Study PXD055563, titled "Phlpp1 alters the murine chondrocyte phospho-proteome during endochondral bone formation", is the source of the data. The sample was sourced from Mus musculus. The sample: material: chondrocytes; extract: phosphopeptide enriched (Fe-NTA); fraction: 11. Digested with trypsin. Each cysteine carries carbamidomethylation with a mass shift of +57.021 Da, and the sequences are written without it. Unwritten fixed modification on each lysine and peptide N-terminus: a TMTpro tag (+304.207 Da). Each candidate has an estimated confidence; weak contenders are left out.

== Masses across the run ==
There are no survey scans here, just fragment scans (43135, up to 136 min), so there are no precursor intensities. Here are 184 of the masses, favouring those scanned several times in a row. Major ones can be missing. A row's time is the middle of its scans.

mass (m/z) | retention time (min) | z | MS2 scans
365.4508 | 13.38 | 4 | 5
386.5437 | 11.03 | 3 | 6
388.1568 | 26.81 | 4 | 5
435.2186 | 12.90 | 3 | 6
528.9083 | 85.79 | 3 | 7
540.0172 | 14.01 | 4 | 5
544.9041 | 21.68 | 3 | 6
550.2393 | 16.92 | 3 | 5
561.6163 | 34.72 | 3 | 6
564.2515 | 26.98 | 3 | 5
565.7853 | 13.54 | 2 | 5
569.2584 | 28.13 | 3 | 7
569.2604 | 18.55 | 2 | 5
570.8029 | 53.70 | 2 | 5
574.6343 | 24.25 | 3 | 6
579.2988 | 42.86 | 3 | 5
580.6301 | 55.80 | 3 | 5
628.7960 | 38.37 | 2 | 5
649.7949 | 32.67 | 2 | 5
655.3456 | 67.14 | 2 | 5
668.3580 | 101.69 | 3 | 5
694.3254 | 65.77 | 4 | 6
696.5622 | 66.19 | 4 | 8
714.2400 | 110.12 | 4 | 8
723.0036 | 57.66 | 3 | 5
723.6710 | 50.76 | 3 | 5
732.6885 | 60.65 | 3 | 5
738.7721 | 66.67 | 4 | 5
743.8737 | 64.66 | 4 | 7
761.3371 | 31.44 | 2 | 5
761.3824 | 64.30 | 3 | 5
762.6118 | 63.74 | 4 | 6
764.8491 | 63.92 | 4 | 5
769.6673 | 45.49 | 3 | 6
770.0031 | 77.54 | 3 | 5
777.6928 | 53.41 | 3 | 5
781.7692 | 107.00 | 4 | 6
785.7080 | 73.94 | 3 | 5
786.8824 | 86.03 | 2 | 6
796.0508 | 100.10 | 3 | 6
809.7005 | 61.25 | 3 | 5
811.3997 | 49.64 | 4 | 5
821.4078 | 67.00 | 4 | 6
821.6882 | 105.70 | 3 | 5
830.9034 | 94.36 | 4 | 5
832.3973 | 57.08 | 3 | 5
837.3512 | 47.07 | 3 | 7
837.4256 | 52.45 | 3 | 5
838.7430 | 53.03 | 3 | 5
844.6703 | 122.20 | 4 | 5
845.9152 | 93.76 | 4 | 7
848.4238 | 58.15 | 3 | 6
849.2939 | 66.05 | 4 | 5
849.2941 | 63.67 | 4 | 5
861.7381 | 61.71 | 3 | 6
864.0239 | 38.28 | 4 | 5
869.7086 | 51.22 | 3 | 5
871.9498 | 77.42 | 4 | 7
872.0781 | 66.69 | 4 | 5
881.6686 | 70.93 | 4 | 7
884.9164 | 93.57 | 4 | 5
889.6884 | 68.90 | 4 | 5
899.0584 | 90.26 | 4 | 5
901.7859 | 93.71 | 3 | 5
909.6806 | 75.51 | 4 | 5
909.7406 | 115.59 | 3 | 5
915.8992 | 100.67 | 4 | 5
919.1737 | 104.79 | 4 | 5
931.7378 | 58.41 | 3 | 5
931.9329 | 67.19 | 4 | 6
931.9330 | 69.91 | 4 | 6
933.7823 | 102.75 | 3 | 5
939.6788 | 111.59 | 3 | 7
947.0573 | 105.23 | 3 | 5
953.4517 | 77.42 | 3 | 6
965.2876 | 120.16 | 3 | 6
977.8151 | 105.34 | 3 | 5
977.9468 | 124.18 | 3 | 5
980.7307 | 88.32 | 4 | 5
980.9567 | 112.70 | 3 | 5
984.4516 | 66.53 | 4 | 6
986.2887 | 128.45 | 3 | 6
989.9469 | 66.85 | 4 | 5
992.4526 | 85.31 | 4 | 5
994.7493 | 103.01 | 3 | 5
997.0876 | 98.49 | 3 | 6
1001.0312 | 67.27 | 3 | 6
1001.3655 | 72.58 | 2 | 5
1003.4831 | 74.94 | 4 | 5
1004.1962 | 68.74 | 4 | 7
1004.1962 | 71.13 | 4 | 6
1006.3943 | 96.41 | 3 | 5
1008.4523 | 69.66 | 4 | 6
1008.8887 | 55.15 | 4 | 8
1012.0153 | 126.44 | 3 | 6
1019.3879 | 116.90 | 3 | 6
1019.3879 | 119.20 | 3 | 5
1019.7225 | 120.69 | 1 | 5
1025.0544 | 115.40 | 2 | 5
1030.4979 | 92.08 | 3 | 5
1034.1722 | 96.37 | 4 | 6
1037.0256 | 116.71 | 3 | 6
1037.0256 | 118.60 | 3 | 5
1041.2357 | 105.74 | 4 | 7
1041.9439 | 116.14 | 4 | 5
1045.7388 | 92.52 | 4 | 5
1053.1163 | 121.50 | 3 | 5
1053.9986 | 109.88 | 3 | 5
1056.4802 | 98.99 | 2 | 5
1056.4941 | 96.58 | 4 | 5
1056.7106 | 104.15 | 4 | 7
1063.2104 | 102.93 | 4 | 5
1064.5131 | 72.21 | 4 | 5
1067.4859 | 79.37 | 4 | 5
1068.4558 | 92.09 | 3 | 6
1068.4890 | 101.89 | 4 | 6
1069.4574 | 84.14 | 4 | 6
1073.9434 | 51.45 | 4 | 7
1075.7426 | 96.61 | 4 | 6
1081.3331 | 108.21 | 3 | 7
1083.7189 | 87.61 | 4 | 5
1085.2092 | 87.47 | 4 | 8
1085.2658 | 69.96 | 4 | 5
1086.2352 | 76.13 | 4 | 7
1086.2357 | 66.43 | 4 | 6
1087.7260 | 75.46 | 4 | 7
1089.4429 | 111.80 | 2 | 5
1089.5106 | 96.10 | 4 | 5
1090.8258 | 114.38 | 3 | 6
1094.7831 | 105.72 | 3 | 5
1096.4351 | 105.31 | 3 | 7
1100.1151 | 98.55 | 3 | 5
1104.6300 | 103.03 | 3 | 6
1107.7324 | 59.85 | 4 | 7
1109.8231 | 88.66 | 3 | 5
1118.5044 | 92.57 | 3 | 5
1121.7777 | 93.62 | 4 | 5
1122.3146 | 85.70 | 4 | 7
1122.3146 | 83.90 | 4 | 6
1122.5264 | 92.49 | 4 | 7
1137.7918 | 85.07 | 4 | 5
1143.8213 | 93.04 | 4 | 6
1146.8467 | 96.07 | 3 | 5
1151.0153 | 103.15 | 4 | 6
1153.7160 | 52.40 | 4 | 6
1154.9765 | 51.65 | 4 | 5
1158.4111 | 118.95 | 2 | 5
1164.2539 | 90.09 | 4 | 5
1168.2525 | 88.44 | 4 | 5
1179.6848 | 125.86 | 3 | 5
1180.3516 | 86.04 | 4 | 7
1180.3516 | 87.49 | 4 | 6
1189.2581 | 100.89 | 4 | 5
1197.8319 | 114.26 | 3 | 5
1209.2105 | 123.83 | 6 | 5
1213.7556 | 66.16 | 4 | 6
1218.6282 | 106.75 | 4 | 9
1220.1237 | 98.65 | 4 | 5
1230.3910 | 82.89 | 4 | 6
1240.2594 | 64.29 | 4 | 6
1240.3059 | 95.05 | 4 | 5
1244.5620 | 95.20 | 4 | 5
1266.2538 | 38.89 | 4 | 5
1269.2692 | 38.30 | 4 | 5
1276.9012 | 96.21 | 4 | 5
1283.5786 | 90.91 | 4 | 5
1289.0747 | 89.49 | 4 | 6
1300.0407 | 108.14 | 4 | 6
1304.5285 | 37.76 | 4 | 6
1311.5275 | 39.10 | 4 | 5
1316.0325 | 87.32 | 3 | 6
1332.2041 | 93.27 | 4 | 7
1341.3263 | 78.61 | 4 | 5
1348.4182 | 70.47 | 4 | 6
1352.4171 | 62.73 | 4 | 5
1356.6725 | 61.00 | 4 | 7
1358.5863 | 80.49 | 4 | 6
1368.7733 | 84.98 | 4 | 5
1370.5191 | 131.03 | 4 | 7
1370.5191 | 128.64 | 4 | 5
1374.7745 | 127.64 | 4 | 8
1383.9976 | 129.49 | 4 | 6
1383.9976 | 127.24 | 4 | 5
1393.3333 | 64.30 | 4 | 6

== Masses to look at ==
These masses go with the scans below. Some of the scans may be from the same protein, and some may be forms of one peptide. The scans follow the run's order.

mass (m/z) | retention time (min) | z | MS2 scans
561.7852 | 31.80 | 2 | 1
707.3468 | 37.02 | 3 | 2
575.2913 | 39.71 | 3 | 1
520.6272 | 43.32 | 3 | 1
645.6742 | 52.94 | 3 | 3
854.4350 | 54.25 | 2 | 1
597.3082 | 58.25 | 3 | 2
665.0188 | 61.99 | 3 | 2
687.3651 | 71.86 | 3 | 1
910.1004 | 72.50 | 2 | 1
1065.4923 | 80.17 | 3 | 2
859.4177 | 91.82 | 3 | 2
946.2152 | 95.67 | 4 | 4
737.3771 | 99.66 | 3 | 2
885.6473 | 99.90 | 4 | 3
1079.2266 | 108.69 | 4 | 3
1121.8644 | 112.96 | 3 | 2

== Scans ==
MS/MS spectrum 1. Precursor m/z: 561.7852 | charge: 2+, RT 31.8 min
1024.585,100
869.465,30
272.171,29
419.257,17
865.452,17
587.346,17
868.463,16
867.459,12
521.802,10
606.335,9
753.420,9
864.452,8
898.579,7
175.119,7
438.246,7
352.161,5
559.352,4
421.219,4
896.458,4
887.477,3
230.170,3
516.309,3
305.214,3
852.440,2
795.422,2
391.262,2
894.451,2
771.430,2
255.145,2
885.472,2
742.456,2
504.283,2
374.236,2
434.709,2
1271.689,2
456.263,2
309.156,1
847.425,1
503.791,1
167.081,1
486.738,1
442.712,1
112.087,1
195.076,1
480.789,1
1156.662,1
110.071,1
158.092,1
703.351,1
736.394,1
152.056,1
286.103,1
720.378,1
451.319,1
Peak identities: 175.119 y1 | 272.171 y2 | 419.257 b1 | 516.309 b2 | 587.346 b3 | 158.092 y1-NH3 | 255.145 y2-NH3 | 438.246 y4-H3PO4 | 606.335 y6-H3PO4 | 753.420 b5-H3PO4 | 391.262 a1 | 559.352 a3 | 112.087 imm(R-NH3) | 305.214 tag ion
Possible peptides:
* NPAPS(ph)PR (99%)

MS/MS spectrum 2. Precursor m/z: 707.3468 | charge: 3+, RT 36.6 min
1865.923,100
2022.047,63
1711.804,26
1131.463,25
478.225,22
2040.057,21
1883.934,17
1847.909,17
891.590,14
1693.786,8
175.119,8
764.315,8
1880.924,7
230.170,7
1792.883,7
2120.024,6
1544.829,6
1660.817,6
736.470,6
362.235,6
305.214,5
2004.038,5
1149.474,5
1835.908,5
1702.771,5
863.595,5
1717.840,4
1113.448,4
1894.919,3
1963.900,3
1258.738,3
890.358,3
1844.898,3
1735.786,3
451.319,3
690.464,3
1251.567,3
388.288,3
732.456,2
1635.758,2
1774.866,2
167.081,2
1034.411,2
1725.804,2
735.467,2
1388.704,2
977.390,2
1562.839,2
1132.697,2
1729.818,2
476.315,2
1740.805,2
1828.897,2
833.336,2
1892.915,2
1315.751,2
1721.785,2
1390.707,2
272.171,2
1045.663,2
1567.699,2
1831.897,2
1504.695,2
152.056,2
Peak identities: 175.119 y1 | 478.225 y4 | 764.315 y8 | 362.235 b1 | 891.590 b3 | 1045.663 b5 | 1132.697 b6 | 833.336 y9-H3PO4 | 890.358 y10-H3PO4 | 977.390 y11-H3PO4 | 1034.411 y12-H3PO4 | 1131.463 y13-H3PO4 | 1660.817 y15-H3PO4 | 1258.738 b8-H3PO4 | 1315.751 b9-H3PO4 | 1544.829 b12-H3PO4 | 863.595 a3 | 2120.024 parent | 305.214 tag ion
Possible peptides:
* GPKPGSGS(ph)GGGDSSER (98%)

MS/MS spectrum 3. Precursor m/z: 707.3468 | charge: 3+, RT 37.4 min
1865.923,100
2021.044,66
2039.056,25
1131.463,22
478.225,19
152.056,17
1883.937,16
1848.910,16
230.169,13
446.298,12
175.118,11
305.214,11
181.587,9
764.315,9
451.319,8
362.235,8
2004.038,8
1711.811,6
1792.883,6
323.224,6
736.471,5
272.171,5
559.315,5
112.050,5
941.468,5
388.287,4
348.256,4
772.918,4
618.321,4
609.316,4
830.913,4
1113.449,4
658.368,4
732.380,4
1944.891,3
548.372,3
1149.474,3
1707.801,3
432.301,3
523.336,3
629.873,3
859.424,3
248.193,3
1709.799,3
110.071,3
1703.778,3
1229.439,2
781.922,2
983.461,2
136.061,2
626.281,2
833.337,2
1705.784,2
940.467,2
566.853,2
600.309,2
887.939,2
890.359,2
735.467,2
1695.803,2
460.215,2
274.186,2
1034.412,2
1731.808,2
Same precursor as scan 2. Shared peaks include that scan's b1, y1, y4 and y8.
Peak identities: 175.118 y1 | 478.225 y4 | 764.315 y8 | 1229.439 y13 | 362.235 b1 | 446.298 b3^2 | 523.336 b5^2 | 566.853 b6^2 | 460.215 y4-H2O | 833.337 y9-H3PO4 | 890.359 y10-H3PO4 | 1034.412 y12-H3PO4 | 1131.463 y13-H3PO4 | 830.913 y15-H3PO4^2 | 629.873 b8-H3PO4^2 | 772.918 b12-H3PO4^2 | 1711.811 b13-H2O | 305.214 tag ion
Possible peptides:
* GPKPGSGS(ph)GGGDSSER (98%)

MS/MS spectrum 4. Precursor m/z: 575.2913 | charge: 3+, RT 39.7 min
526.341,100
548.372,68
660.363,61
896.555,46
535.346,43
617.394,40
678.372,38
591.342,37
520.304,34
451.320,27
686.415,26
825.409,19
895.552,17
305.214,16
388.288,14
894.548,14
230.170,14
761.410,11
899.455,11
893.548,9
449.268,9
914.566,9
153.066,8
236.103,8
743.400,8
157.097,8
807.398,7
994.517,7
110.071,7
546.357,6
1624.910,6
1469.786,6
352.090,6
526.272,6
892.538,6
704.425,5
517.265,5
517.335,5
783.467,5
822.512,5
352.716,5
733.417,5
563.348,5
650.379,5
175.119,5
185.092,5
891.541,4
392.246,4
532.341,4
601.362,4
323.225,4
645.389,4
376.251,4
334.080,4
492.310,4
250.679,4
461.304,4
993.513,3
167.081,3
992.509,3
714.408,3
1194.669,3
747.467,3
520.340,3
Peak identities: 451.320 y1 | 548.372 y2 | 899.455 y5 | 392.246 b1 | 449.268 b2 | 520.304 b3 | 591.342 b4 | 678.372 b5 | 825.409 b6 | 617.394 y3-H3PO4 | 704.425 y4-H3PO4 | 352.716 y4-H3PO4^2 | 660.363 b5-H2O | 761.410 b6-CH4SO | 807.398 b6-H2O | 492.310 a3 | 563.348 a4 | 650.379 a5 | 157.097 int PS-CO | 167.081 int PS-H2O | 185.092 int PS | 334.080 int PSS(ph)-H2O | 352.090 int PSS(ph) | 305.214 tag ion
Possible peptides:
* SGAASM(ox)PSS(ph)PK (98%)

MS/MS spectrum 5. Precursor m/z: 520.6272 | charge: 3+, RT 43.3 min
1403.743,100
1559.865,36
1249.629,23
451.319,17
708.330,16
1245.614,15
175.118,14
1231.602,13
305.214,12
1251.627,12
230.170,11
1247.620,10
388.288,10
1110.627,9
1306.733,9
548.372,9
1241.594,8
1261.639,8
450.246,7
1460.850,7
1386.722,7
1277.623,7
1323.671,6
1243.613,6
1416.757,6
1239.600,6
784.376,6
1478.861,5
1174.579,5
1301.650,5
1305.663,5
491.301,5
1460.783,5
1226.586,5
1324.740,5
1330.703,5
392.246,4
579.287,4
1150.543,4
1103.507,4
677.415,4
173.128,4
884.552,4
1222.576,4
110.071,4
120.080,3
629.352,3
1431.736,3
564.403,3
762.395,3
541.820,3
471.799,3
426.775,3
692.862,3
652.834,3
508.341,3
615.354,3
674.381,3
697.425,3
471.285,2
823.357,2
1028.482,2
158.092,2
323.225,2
Peak identities: 175.118 y1 | 450.246 y3 | 579.287 y4 | 708.330 y5 | 823.357 y6 | 426.775 b2^2 | 491.301 b3^2 | 1110.627 b4 | 629.352 b5^2 | 158.092 y1-NH3 | 1559.865 parent | 120.080 imm(F) | 305.214 tag ion
Possible peptides:
* KDEEFQR (90%)

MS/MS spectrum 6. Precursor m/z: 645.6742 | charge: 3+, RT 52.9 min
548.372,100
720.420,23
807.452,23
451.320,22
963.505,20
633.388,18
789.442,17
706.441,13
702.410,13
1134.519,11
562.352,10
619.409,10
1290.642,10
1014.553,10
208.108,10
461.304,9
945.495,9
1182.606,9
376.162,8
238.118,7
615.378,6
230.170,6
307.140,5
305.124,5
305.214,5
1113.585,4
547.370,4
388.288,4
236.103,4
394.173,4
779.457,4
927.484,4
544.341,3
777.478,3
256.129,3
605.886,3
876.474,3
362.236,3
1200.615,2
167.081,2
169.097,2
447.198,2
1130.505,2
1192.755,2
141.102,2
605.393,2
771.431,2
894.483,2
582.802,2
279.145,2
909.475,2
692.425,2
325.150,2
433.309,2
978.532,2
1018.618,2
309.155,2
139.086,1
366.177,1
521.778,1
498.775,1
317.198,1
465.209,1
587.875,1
Peak identities: 451.320 y1 | 548.372 y2 | 619.409 y3 | 706.441 y4 | 777.478 y5 | 362.236 b1 | 461.304 b2 | 562.352 b3 | 633.388 b4 | 720.420 b5 | 807.452 b6 | 894.483 b7 | 544.341 b3-H2O | 615.378 b4-H2O | 702.410 b5-H2O | 789.442 b6-H2O | 876.474 b7-H2O | 963.505 b8-H3PO4 | 433.309 a2 | 605.393 a4 | 692.425 a5 | 779.457 a6 | 141.102 int PA-CO | 169.097 int PA | 238.118 int PAS-H2O | 256.129 int PAS | 305.214 tag ion
Possible peptides:
* GVTASSSS(ph)PASAPK (98%)

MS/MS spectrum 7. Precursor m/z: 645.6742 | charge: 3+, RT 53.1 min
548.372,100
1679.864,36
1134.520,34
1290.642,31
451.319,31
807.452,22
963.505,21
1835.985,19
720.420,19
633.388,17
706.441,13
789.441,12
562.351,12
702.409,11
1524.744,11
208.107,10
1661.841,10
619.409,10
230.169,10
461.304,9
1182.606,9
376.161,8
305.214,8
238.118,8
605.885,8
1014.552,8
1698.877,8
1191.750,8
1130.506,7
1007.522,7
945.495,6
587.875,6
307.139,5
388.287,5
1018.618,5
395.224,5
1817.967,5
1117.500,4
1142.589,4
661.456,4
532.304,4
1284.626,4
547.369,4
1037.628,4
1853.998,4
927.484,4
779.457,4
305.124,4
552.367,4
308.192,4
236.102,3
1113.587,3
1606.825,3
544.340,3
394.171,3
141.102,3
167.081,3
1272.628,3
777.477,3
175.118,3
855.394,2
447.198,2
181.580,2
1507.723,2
Same precursor as scan 6 and at about the same time. Shared peaks include scan 6's b4, b5, b6, y1, y2, y3, y4 and y5.
Peak identities: 451.319 y1 | 548.372 y2 | 619.409 y3 | 706.441 y4 | 777.477 y5 | 461.304 b2 | 562.351 b3 | 633.388 b4 | 720.420 b5 | 807.452 b6 | 544.340 b3-H2O | 702.409 b5-H2O | 789.441 b6-H2O | 963.505 b8-H3PO4 | 779.457 a6 | 305.214 tag ion
Possible peptides:
* GVTASSSS(ph)PASAPK (85%)
* GVTASSS(ph)SPASAPK (10%)

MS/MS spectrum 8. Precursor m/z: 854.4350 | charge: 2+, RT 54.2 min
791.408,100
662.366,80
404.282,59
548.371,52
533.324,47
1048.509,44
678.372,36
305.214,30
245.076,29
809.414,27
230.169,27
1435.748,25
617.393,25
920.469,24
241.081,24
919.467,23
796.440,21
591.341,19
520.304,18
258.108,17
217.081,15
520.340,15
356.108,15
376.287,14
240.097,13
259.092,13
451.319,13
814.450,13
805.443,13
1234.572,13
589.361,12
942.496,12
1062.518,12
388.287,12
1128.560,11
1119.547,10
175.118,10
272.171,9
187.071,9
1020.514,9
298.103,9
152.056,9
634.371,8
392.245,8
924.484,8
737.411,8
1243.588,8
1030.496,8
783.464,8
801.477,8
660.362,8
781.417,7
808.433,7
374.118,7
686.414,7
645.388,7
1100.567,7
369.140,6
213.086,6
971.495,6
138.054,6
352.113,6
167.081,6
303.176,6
Compared with scan 4, this peptide measures about 16.00 Da lighter. Recurring here: scan 4's b1, b3, b4, b5, y1 and y2. Moved by the same mass: that scan's b6 to 809.414.
Peak identities: 451.319 y1 | 548.371 y2 | 1030.496 y6 | 392.245 b1 | 520.304 b3 | 591.341 b4 | 678.372 b5 | 809.414 b6 | 617.393 y3-H3PO4 | 801.477 y5-H3PO4 | 660.362 b5-H2O | 791.408 b6-H2O | 1062.518 b9-H3PO4 | 781.417 a6 | 805.443 parent-H3PO4^2 | 305.214 tag ion
Possible peptides:
* SGAASMPSS(ph)PK (90%)
* SGAASMPS(ph)SPK (5%)

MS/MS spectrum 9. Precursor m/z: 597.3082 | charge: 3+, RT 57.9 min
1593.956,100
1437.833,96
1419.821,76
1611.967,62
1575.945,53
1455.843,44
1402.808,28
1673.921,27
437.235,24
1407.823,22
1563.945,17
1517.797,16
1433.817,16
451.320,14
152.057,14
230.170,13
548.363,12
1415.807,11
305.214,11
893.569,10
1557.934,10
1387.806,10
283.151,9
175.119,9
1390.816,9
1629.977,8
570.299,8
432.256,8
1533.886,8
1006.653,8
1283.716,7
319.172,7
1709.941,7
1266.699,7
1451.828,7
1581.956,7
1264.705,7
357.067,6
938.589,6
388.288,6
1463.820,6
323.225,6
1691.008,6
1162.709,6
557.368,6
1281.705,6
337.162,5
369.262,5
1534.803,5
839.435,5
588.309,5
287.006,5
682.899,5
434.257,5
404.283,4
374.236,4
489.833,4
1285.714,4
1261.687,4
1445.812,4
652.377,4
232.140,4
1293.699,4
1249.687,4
Peak identities: 175.119 y1 | 232.140 y2 | 319.172 y3 | 432.256 y4 | 369.262 b1^2 | 588.309 y6-H3PO4 | 893.569 b3-H3PO4 | 1006.653 b4-H3PO4 | 305.214 tag ion
Possible peptides:
* KSS(ph)IS(ph)SISGR (30%)
* KSS(ph)ISS(ph)ISGR (30%)
* KS(ph)SIS(ph)SISGR (15%)
* KS(ph)SISS(ph)ISGR (15%)

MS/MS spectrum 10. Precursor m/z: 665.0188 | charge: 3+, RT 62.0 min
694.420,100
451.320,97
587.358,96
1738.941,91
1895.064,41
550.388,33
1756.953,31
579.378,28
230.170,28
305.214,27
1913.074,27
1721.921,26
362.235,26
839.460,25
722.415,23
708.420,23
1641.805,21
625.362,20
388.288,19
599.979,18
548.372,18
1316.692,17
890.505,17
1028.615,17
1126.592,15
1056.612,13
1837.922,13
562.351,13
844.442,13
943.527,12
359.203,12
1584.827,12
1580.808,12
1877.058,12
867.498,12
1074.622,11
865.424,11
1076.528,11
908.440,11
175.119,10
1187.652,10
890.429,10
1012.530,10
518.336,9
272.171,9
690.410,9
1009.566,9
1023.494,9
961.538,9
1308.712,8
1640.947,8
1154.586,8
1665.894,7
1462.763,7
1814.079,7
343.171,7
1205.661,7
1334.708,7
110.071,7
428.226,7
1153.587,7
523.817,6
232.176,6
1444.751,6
Peak identities: 451.320 y1 | 579.378 y2 | 708.420 y3 | 839.460 y4 | 1009.566 y6 | 1308.712 y9 | 518.336 b2 | 343.171 b3^2 | 1154.586 b8 | 562.351 y2-NH3 | 690.410 y3-H2O | 587.358 b3-H3PO4 | 865.424 b5-H2O | 943.527 b7-H3PO4 | 1023.494 b7-H2O | 1056.612 b8-H3PO4 | 1187.652 b9-H3PO4 | 1316.692 b10-H3PO4 | 1444.751 b11-H3PO4 | 1126.592 a8 | 305.214 tag ion
Possible peptides:
* RGS(ph)PTTGLMEQK (99%)

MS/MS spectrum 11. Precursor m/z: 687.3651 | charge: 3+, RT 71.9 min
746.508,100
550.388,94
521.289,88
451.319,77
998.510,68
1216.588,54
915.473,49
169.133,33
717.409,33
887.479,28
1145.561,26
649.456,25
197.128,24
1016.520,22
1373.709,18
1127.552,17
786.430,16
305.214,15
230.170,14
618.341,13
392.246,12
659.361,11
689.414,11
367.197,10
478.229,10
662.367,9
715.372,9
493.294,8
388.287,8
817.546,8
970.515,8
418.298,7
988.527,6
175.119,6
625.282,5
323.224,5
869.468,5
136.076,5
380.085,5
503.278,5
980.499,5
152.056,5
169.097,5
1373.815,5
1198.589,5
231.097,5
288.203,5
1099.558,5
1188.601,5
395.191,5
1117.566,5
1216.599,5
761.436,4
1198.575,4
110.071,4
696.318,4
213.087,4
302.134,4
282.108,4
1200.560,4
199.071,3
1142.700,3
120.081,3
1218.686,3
Peak identities: 451.319 y1 | 550.388 y2 | 649.456 y3 | 746.508 y4 | 817.546 y5 | 392.246 b1 | 521.289 b2 | 618.341 b3 | 717.409 b4 | 503.278 b2-H2O | 786.430 b5-H3PO4 | 915.473 b6-H3PO4 | 1016.520 b7-H3PO4 | 1145.561 b8-H3PO4 | 1216.599 b9-H3PO4 | 493.294 a2 | 689.414 a4 | 169.097 int AP | 169.133 int PV-CO | 197.128 int PV | 213.087 int ET-H2O | 231.097 int ET | 302.134 int TEA | 305.214 tag ion
Possible peptides:
* SEPVS(ph)ETEAPVVK (95%)

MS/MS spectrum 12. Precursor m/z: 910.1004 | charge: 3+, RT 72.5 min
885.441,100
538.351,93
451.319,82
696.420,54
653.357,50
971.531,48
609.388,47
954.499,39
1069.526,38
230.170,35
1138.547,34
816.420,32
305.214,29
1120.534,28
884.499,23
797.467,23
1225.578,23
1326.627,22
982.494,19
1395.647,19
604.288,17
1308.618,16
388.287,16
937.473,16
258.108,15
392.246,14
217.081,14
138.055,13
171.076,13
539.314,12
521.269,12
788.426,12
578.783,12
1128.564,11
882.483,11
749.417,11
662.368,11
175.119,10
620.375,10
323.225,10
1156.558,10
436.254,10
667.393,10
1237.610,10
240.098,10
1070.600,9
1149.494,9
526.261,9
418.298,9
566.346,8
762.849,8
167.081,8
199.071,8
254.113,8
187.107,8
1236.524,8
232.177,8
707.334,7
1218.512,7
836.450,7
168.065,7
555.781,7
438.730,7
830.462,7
Peak identities: 451.319 y1 | 538.351 y2 | 609.388 y3 | 696.420 y4 | 797.467 y5 | 884.499 y6 | 971.531 y7 | 1070.600 y8 | 392.246 b1 | 539.314 b2 | 653.357 b3 | 816.420 b4 | 954.499 y7-NH3 | 885.441 b5-H3PO4 | 982.494 b6-H3PO4 | 1069.526 b7-H3PO4 | 1149.494 b7-H2O | 1156.558 b8-H3PO4 | 1236.524 b8-H2O | 788.426 a4 | 187.107 int VS | 199.071 int SE-H2O | 217.081 int SE | 305.214 tag ion
Possible peptides:
* SFNYS(ph)PSSSTSEVSSTSASK (98%)

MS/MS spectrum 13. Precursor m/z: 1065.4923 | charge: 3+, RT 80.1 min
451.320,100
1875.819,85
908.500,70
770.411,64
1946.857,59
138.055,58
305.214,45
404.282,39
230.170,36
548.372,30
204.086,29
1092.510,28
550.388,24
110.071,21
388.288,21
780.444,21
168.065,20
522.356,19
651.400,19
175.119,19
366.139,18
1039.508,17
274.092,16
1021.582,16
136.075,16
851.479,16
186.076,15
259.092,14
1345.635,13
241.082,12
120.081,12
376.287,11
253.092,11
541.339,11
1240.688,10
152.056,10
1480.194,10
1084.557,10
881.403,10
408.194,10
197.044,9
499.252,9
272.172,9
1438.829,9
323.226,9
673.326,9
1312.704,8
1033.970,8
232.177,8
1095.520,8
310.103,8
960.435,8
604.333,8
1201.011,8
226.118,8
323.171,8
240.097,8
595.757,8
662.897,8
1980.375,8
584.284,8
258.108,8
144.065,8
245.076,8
Peak identities: 451.320 y1 | 522.356 y2 | 651.400 y3 | 780.444 y4 | 851.479 y5 | 908.500 y6 | 1021.582 y7 | 404.282 b1 | 541.339 b2 | 770.411 b4 | 1345.635 b9 | 673.326 b9^2 | 1946.857 y14-H2O | 376.287 a1 | 240.097 int GAE-H2O | 241.082 int EE-H2O | 253.092 int DH | 258.108 int GAE | 259.092 int EE | 110.071 imm(H) | 120.081 imm(F) | 136.075 imm(Y) | 305.214 tag ion
Possible peptides:
* VHNDAQNFDY(ph)DHDAFLGAEEAK (99%)

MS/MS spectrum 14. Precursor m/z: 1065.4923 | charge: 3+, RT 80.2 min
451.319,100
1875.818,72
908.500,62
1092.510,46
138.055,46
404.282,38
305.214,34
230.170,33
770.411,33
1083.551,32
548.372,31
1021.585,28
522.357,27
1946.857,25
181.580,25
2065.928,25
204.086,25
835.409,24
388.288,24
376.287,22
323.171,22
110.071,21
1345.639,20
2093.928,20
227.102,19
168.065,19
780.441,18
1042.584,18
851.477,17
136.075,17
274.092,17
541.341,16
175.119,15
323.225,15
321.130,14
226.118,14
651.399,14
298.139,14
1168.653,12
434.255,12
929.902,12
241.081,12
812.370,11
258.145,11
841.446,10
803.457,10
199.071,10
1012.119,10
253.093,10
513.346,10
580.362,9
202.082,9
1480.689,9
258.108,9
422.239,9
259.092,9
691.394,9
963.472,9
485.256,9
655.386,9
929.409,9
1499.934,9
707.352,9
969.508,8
The same precursor as scan 13 and at about the same time. Shared peaks include scan 13's b9, y1, y2, y3, y4, y5, y6 and y7.
Peak identities: 451.319 y1 | 522.357 y2 | 651.399 y3 | 780.441 y4 | 851.477 y5 | 908.500 y6 | 1021.585 y7 | 1168.653 y8 | 404.282 b1 | 541.341 b2 | 655.386 b3 | 770.411 b4 | 841.446 b5 | 969.508 b6 | 485.256 b6^2 | 1083.551 b7 | 1345.639 b9 | 1946.857 y14-H2O | 2093.928 y15-H2O | 376.287 a1 | 513.346 a2 | 241.081 int EE-H2O | 253.093 int DH | 258.108 int GAE | 259.092 int EE | 110.071 imm(H) | 136.075 imm(Y) | 305.214 tag ion
Possible peptides:
* VHNDAQNFDY(ph)DHDAFLGAEEAK (99%)

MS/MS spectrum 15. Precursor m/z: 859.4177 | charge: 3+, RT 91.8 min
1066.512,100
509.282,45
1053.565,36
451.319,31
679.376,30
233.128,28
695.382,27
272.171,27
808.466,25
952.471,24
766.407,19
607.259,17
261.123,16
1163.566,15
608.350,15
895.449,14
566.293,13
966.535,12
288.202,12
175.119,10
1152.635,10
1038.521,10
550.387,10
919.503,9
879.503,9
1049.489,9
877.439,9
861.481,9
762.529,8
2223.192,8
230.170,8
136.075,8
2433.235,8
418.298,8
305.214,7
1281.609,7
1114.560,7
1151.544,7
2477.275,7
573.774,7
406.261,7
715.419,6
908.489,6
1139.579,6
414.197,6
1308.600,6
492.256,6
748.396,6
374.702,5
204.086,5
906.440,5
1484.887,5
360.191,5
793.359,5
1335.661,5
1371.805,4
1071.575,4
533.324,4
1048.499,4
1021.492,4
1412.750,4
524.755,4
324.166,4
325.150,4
Peak identities: 175.119 y1 | 272.171 y2 | 607.259 y5 | 793.359 y7 | 906.440 y8 | 1151.544 y11 | 406.261 b1 | 566.293 b2 | 679.376 b3 | 766.407 b4 | 895.449 b5 | 952.471 b6 | 1066.512 b7 | 1163.566 b8 | 509.282 y5-H3PO4 | 608.350 y6-H3PO4 | 695.382 y7-H3PO4 | 808.466 y8-H3PO4 | 879.503 y9-H3PO4 | 966.535 y10-H3PO4 | 1053.565 y11-H3PO4 | 1152.635 y12-H3PO4 | 1412.750 y14-H3PO4 | 748.396 b4-H2O | 877.439 b5-H2O | 1048.499 b7-H2O | 1049.489 b7-NH3 | 1038.521 a7 | 233.128 int PY-CO | 261.123 int PY | 360.191 int PYV | 136.075 imm(Y) | 305.214 tag ion
Possible peptides:
* TCLSEGNPYVSSALSVPAS(ph)PR (99%)

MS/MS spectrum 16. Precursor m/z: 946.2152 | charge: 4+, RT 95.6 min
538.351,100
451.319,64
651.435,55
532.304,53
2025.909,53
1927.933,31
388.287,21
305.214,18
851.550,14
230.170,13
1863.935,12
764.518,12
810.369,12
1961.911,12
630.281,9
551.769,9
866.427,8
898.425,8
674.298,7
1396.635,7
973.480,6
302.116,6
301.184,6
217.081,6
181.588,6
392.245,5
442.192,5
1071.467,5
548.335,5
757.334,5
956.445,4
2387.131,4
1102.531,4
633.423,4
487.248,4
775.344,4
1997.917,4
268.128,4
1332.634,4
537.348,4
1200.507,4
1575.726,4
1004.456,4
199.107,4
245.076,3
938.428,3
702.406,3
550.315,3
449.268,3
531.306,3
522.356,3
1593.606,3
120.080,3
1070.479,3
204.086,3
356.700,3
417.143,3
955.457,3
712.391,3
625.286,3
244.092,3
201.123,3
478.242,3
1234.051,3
Peak identities: 451.319 y1 | 538.351 y2 | 651.435 y3 | 764.518 y4 | 851.550 y5 | 392.245 b1 | 449.268 b2 | 630.281 b3 | 956.445 b6 | 1071.467 b7 | 1200.507 b8 | 1593.606 b11 | 2025.909 b12 | 633.423 y3-H2O | 532.304 b3-H3PO4 | 810.369 b5-H2O | 938.428 b6-H2O | 973.480 b7-H3PO4 | 1102.531 b8-H3PO4 | 1927.933 b12-H3PO4 | 1961.911 b12-CH4SO | 1004.456 b12-H2O^2 | 2387.131 b17-H3PO4 | 1234.051 b17-H2O^2 | 1997.917 a12 | 199.107 int PT | 201.123 int SL | 217.081 int DT | 244.092 int QD | 245.076 int DE | 442.192 int PTQD | 548.335 int DK | 305.214 tag ion
Possible peptides:
* SGT(ph)PTQDEM(ox)MDKPTSSSVDTMSLLSK (85%)
* SGT(ph)PTQDEMM(ox)DKPTSSSVDTMSLLSK (10%)

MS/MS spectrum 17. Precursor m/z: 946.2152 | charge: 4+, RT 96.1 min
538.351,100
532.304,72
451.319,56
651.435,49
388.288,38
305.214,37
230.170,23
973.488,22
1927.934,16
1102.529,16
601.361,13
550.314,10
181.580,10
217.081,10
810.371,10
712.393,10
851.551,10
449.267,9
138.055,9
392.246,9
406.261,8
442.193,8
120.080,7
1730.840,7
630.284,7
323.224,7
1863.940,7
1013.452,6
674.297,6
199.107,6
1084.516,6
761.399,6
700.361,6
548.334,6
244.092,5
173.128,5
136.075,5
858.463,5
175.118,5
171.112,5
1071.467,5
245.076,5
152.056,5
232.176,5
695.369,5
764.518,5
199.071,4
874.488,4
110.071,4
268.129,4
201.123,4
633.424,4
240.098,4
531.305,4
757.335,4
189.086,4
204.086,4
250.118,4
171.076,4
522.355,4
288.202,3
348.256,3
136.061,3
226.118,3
Same precursor as scan 16 and at about the same time. Shared peaks include that scan's b2, b3, b7, y1, y2, y3, y4 and y5.
Peak identities: 451.319 y1 | 538.351 y2 | 651.435 y3 | 764.518 y4 | 851.551 y5 | 392.246 b1 | 449.267 b2 | 630.284 b3 | 1071.467 b7 | 1013.452 b12^2 | 633.424 y3-H2O | 532.304 b3-H3PO4 | 810.371 b5-H2O | 858.463 b6-H3PO4 | 973.488 b7-H3PO4 | 1102.529 b8-H3PO4 | 1927.934 b12-H3PO4 | 171.076 int TS-H2O | 171.112 int PT-CO | 173.128 int SL-CO | 189.086 int TS | 199.071 int DT-H2O | 199.107 int PT | 201.123 int SL | 217.081 int DT | 244.092 int QD | 245.076 int DE | 442.193 int PTQD | 548.334 int DK | 305.214 tag ion
Possible peptides:
* SGT(ph)PTQDEM(ox)MDKPTSSSVDTMSLLSK (85%)

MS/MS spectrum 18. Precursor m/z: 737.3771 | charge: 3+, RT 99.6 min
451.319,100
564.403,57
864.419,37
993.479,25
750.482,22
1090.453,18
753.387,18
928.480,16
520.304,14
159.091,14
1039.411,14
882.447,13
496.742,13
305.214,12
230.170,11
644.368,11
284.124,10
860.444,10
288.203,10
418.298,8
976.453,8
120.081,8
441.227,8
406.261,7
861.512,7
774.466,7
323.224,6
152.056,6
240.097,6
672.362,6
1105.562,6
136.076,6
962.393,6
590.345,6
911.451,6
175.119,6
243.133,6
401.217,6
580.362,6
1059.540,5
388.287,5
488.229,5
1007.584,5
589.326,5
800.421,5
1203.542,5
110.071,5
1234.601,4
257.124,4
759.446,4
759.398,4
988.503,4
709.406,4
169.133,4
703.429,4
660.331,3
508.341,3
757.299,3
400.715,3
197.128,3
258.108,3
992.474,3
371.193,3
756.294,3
Peak identities: 451.319 y1 | 564.403 y2 | 750.482 y3 | 1007.584 y5 | 406.261 b1 | 520.304 b2 | 962.393 b5 | 1090.453 b6 | 1203.542 b7 | 861.512 y4-NH3 | 589.326 b3-H3PO4 | 864.419 b5-H3PO4 | 992.474 b6-H3PO4 | 1105.562 b7-H3PO4 | 1234.601 b8-H3PO4 | 240.097 int EQ-H2O | 243.133 int LE | 257.124 int QQ | 258.108 int EQ | 371.193 int QLE | 159.091 imm(W) | 305.214 tag ion
Possible peptides:
* TNS(ph)M(ox)QQLEQWIK (99%)

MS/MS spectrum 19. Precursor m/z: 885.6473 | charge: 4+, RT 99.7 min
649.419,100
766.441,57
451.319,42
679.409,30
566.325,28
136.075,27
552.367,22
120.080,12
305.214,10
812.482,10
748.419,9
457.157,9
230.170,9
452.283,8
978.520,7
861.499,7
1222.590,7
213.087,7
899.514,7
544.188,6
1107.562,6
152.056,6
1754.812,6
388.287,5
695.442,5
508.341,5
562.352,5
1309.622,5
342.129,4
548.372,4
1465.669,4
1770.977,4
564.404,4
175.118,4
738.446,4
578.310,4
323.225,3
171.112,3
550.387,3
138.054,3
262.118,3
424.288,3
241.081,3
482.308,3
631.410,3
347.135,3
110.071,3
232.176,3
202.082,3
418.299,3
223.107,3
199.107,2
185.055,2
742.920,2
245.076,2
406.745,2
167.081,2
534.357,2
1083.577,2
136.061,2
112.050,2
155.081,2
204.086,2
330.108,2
Peak identities: 451.319 y1 | 552.367 y2 | 649.419 y3 | 812.482 y4 | 406.745 y4^2 | 899.514 y5 | 452.283 b1 | 566.325 b2 | 679.409 b3 | 766.441 b4 | 978.520 b6 | 1107.562 b7 | 1222.590 b8 | 1309.622 b9 | 534.357 y2-H2O | 631.410 y3-H2O | 1465.669 b11-H3PO4 | 424.288 a1 | 738.446 a4 | 171.112 int PT-CO | 199.107 int PT | 202.082 int SN | 213.087 int PD | 245.076 int DE | 262.118 int FN | 342.129 int PDE | 457.157 int PDED | 544.188 int PDEDS | 120.080 imm(F) | 136.075 imm(Y) | 305.214 tag ion
Possible peptides:
* FNISPDEDSS(ph)SYSSNSDFNYSYPTK (25%)
* FNISPDEDSSS(ph)YSSNSDFNYSYPTK (20%)
* FNISPDEDSSSYS(ph)SNSDFNYSYPTK (15%)
* FNISPDEDSSSYSSNS(ph)DFNYSYPTK (15%)

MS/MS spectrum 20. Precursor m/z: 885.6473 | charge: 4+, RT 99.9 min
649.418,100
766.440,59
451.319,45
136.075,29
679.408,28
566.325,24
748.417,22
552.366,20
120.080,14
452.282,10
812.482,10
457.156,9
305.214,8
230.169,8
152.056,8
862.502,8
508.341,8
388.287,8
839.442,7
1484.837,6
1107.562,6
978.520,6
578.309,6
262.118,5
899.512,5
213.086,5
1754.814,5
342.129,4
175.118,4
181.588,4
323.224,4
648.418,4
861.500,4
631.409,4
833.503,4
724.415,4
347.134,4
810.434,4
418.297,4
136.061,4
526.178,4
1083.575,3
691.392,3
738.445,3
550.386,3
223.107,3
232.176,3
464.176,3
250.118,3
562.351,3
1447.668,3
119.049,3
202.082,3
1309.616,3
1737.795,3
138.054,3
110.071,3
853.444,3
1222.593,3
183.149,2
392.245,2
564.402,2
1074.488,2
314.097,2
Peak identities: 451.319 y1 | 552.366 y2 | 649.418 y3 | 812.482 y4 | 899.512 y5 | 452.282 b1 | 566.325 b2 | 679.408 b3 | 766.440 b4 | 978.520 b6 | 1107.562 b7 | 1222.593 b8 | 1309.616 b9 | 631.409 y3-H2O | 738.445 a4 | 202.082 int SN | 213.086 int PD | 262.118 int FN | 342.129 int PDE | 457.156 int PDED | 464.176 int NSDF | 120.080 imm(F) | 136.075 imm(Y) | 305.214 tag ion
Possible peptides:
* FNISPDEDSS(ph)SYSSNSDFNYSYPTK (20%)
* FNISPDEDSSS(ph)YSSNSDFNYSYPTK (20%)
* FNISPDEDSSSYSSNS(ph)DFNYSYPTK (15%)
* FNISPDEDSSSYS(ph)SNSDFNYSYPTK (15%)

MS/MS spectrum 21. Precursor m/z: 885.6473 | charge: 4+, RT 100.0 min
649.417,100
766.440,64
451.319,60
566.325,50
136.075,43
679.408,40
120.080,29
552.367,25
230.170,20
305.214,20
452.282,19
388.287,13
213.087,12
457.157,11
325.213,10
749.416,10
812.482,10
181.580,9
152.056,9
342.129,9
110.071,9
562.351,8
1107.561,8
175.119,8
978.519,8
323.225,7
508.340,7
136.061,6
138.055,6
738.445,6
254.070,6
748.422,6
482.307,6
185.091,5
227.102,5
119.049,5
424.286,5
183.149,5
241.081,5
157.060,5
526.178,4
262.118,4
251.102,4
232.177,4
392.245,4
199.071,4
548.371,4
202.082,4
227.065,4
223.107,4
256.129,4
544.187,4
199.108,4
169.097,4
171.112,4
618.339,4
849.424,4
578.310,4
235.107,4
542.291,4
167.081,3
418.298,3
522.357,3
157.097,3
Peak identities: 451.319 y1 | 552.367 y2 | 649.417 y3 | 325.213 y3^2 | 812.482 y4 | 452.282 b1 | 566.325 b2 | 679.408 b3 | 766.440 b4 | 978.519 b6 | 1107.561 b7 | 749.416 b4-NH3 | 424.286 a1 | 738.445 a4 | 157.097 int SP-CO | 167.081 int SP-H2O | 171.112 int PT-CO | 185.091 int SP | 199.108 int PT | 202.082 int SN | 213.087 int PD | 223.107 int SY-CO | 251.102 int SY | 262.118 int FN | 342.129 int PDE | 457.157 int PDED | 544.187 int PDEDS | 120.080 imm(F) | 136.075 imm(Y) | 305.214 tag ion
Possible peptides:
* FNISPDEDSSSYSSNSDFNYS(ph)YPTK (20%)
* FNISPDEDS(ph)SSYSSNSDFNYSYPTK (15%)
* FNISPDEDSSSYSSNSDFNY(ph)SYPTK (10%)
* FNISPDEDSSS(ph)YSSNSDFNYSYPTK (10%)

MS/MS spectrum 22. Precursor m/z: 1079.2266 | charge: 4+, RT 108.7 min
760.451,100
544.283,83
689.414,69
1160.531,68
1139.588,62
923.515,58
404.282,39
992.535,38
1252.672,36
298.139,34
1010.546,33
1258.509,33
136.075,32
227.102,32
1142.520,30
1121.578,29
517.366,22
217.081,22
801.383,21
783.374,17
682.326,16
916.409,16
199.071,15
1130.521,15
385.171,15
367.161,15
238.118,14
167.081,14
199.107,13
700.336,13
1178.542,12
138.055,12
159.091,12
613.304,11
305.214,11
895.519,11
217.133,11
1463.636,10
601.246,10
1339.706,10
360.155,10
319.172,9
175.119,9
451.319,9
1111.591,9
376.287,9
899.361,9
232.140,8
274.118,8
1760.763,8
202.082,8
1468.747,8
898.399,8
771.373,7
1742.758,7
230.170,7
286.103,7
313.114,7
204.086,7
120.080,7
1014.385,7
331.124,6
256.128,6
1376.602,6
Peak identities: 175.119 y1 | 232.140 y2 | 319.172 y3 | 544.283 y5 | 899.361 y8 | 1014.385 y9 | 1258.509 y11 | 404.282 b1 | 517.366 b2 | 689.414 b4 | 760.451 b5 | 923.515 b6 | 1010.546 b7 | 1139.588 b8 | 1252.672 b9 | 1339.706 b10 | 1468.747 b11 | 613.304 y6-H3PO4 | 700.336 y7-H3PO4 | 801.383 y8-H3PO4 | 916.409 y9-H3PO4 | 1160.531 y11-H3PO4 | 1376.602 y13-H3PO4 | 1463.636 y14-H3PO4 | 1760.763 y17-H3PO4 | 992.535 b7-H2O | 1121.578 b8-H2O | 376.287 a1 | 895.519 a6 | 1111.591 a8 | 199.071 int SE-H2O | 199.107 int EP-CO | 202.082 int NS | 217.081 int SE | 227.102 int EP | 238.118 int PSA-H2O | 256.128 int PSA | 274.118 int SW | 298.139 int APE | 313.114 int SEN-H2O | 331.124 int SEN | 360.155 int PFD | 385.171 int EPSA | 601.246 int PEASSE | 120.080 imm(F) | 136.075 imm(Y) | 159.091 imm(W) | 305.214 tag ion
Possible peptides:
* VLGDAYSELSENSESWEPSAPEASSEPFDTSS(ph)PQSGR (95%)

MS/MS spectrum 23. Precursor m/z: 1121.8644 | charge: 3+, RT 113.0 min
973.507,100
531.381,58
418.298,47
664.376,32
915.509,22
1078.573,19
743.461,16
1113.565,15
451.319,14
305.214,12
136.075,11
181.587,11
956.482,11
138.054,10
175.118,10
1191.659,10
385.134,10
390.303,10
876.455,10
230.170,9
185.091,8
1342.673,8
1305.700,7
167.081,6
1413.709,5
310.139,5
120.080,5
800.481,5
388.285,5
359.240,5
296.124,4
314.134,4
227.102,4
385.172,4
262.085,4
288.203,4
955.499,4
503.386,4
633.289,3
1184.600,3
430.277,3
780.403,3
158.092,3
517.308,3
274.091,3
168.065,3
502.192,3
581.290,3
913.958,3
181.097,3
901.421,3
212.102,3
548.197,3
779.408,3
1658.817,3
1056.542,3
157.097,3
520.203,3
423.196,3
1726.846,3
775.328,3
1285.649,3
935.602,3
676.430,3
Peak identities: none
Possible peptides: no confident match

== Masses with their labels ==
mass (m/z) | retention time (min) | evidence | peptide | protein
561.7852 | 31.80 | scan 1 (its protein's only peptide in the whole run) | NPAPS(ph)PR | Plekhg2 (rests on one peptide)
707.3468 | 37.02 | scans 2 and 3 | GPKPGSGS(ph)GGGDSSER | Fam83h
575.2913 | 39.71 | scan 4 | SGAASM(ox)PSS(ph)PK | Phldb2
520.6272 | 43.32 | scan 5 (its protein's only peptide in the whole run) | KDEEFQR | Tmem165 (rests on one peptide)
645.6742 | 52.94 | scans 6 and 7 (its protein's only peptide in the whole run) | GVTASSSS(ph)PASAPK | Ncam1 (rests on one peptide)
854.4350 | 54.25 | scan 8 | SGAASMPSS(ph)PK (site uncertain) | Phldb2
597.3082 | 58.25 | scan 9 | KSS(ph)IS(ph)SISGR (site uncertain) | Phldb2
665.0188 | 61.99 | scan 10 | RGS(ph)PTTGLMEQK | Fam83h
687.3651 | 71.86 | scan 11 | SEPVS(ph)ETEAPVVK | Plekha5
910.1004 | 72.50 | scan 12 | SFNYS(ph)PSSSTSEVSSTSASK | Rprd2
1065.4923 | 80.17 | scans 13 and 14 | VHNDAQNFDY(ph)DHDAFLGAEEAK | Calu
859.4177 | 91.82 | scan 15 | TCLSEGNPYVSSALSVPAS(ph)PR | Phldb2
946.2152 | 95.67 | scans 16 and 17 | SGT(ph)PTQDEM(ox)MDKPTSSSVDTMSLLSK (site uncertain) | Rprd2
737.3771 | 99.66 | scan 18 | TNS(ph)M(ox)QQLEQWIK | Plekha5
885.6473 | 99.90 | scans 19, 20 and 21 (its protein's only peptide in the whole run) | FNISPDEDSS(ph)SYSSNSDFNYSYPTK (only a guess) | Slc38a2, if the peptide is right (rests on one peptide)
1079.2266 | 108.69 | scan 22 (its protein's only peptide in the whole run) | VLGDAYSELSENSESWEPSAPEASSEPFDTSS(ph)PQSGR | Zhx3 (rests on one peptide)
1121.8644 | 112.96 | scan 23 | not assigned | -

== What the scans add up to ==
- Scans 2, 3 and 10: 2 peptides of Protein FAM83H (Fam83h, Q148V8). These scans cover residues 632-647 and 924-935 of its 1209 residues.
- Scans 4, 8, 9 and 15: 3 peptides of Pleckstrin homology-like domain family B member 2 (Phldb2, Q8K1N2). These scans cover residues 195-205, 315-335 and 409-418 of its 1249 residues.
- Scans 11 and 18: 2 peptides of Pleckstrin homology domain containing, family A member 5 (Plekha5, E9Q6H8). These scans cover residues 415-426 and 994-1006 of its 1269 residues.
- Scans 12, 16 and 17: 2 peptides of Regulation of nuclear pre-mRNA domain-containing protein 2 (Rprd2, Q6NXI6). These scans cover residues 608-627 and 749-774 of its 1469 residues.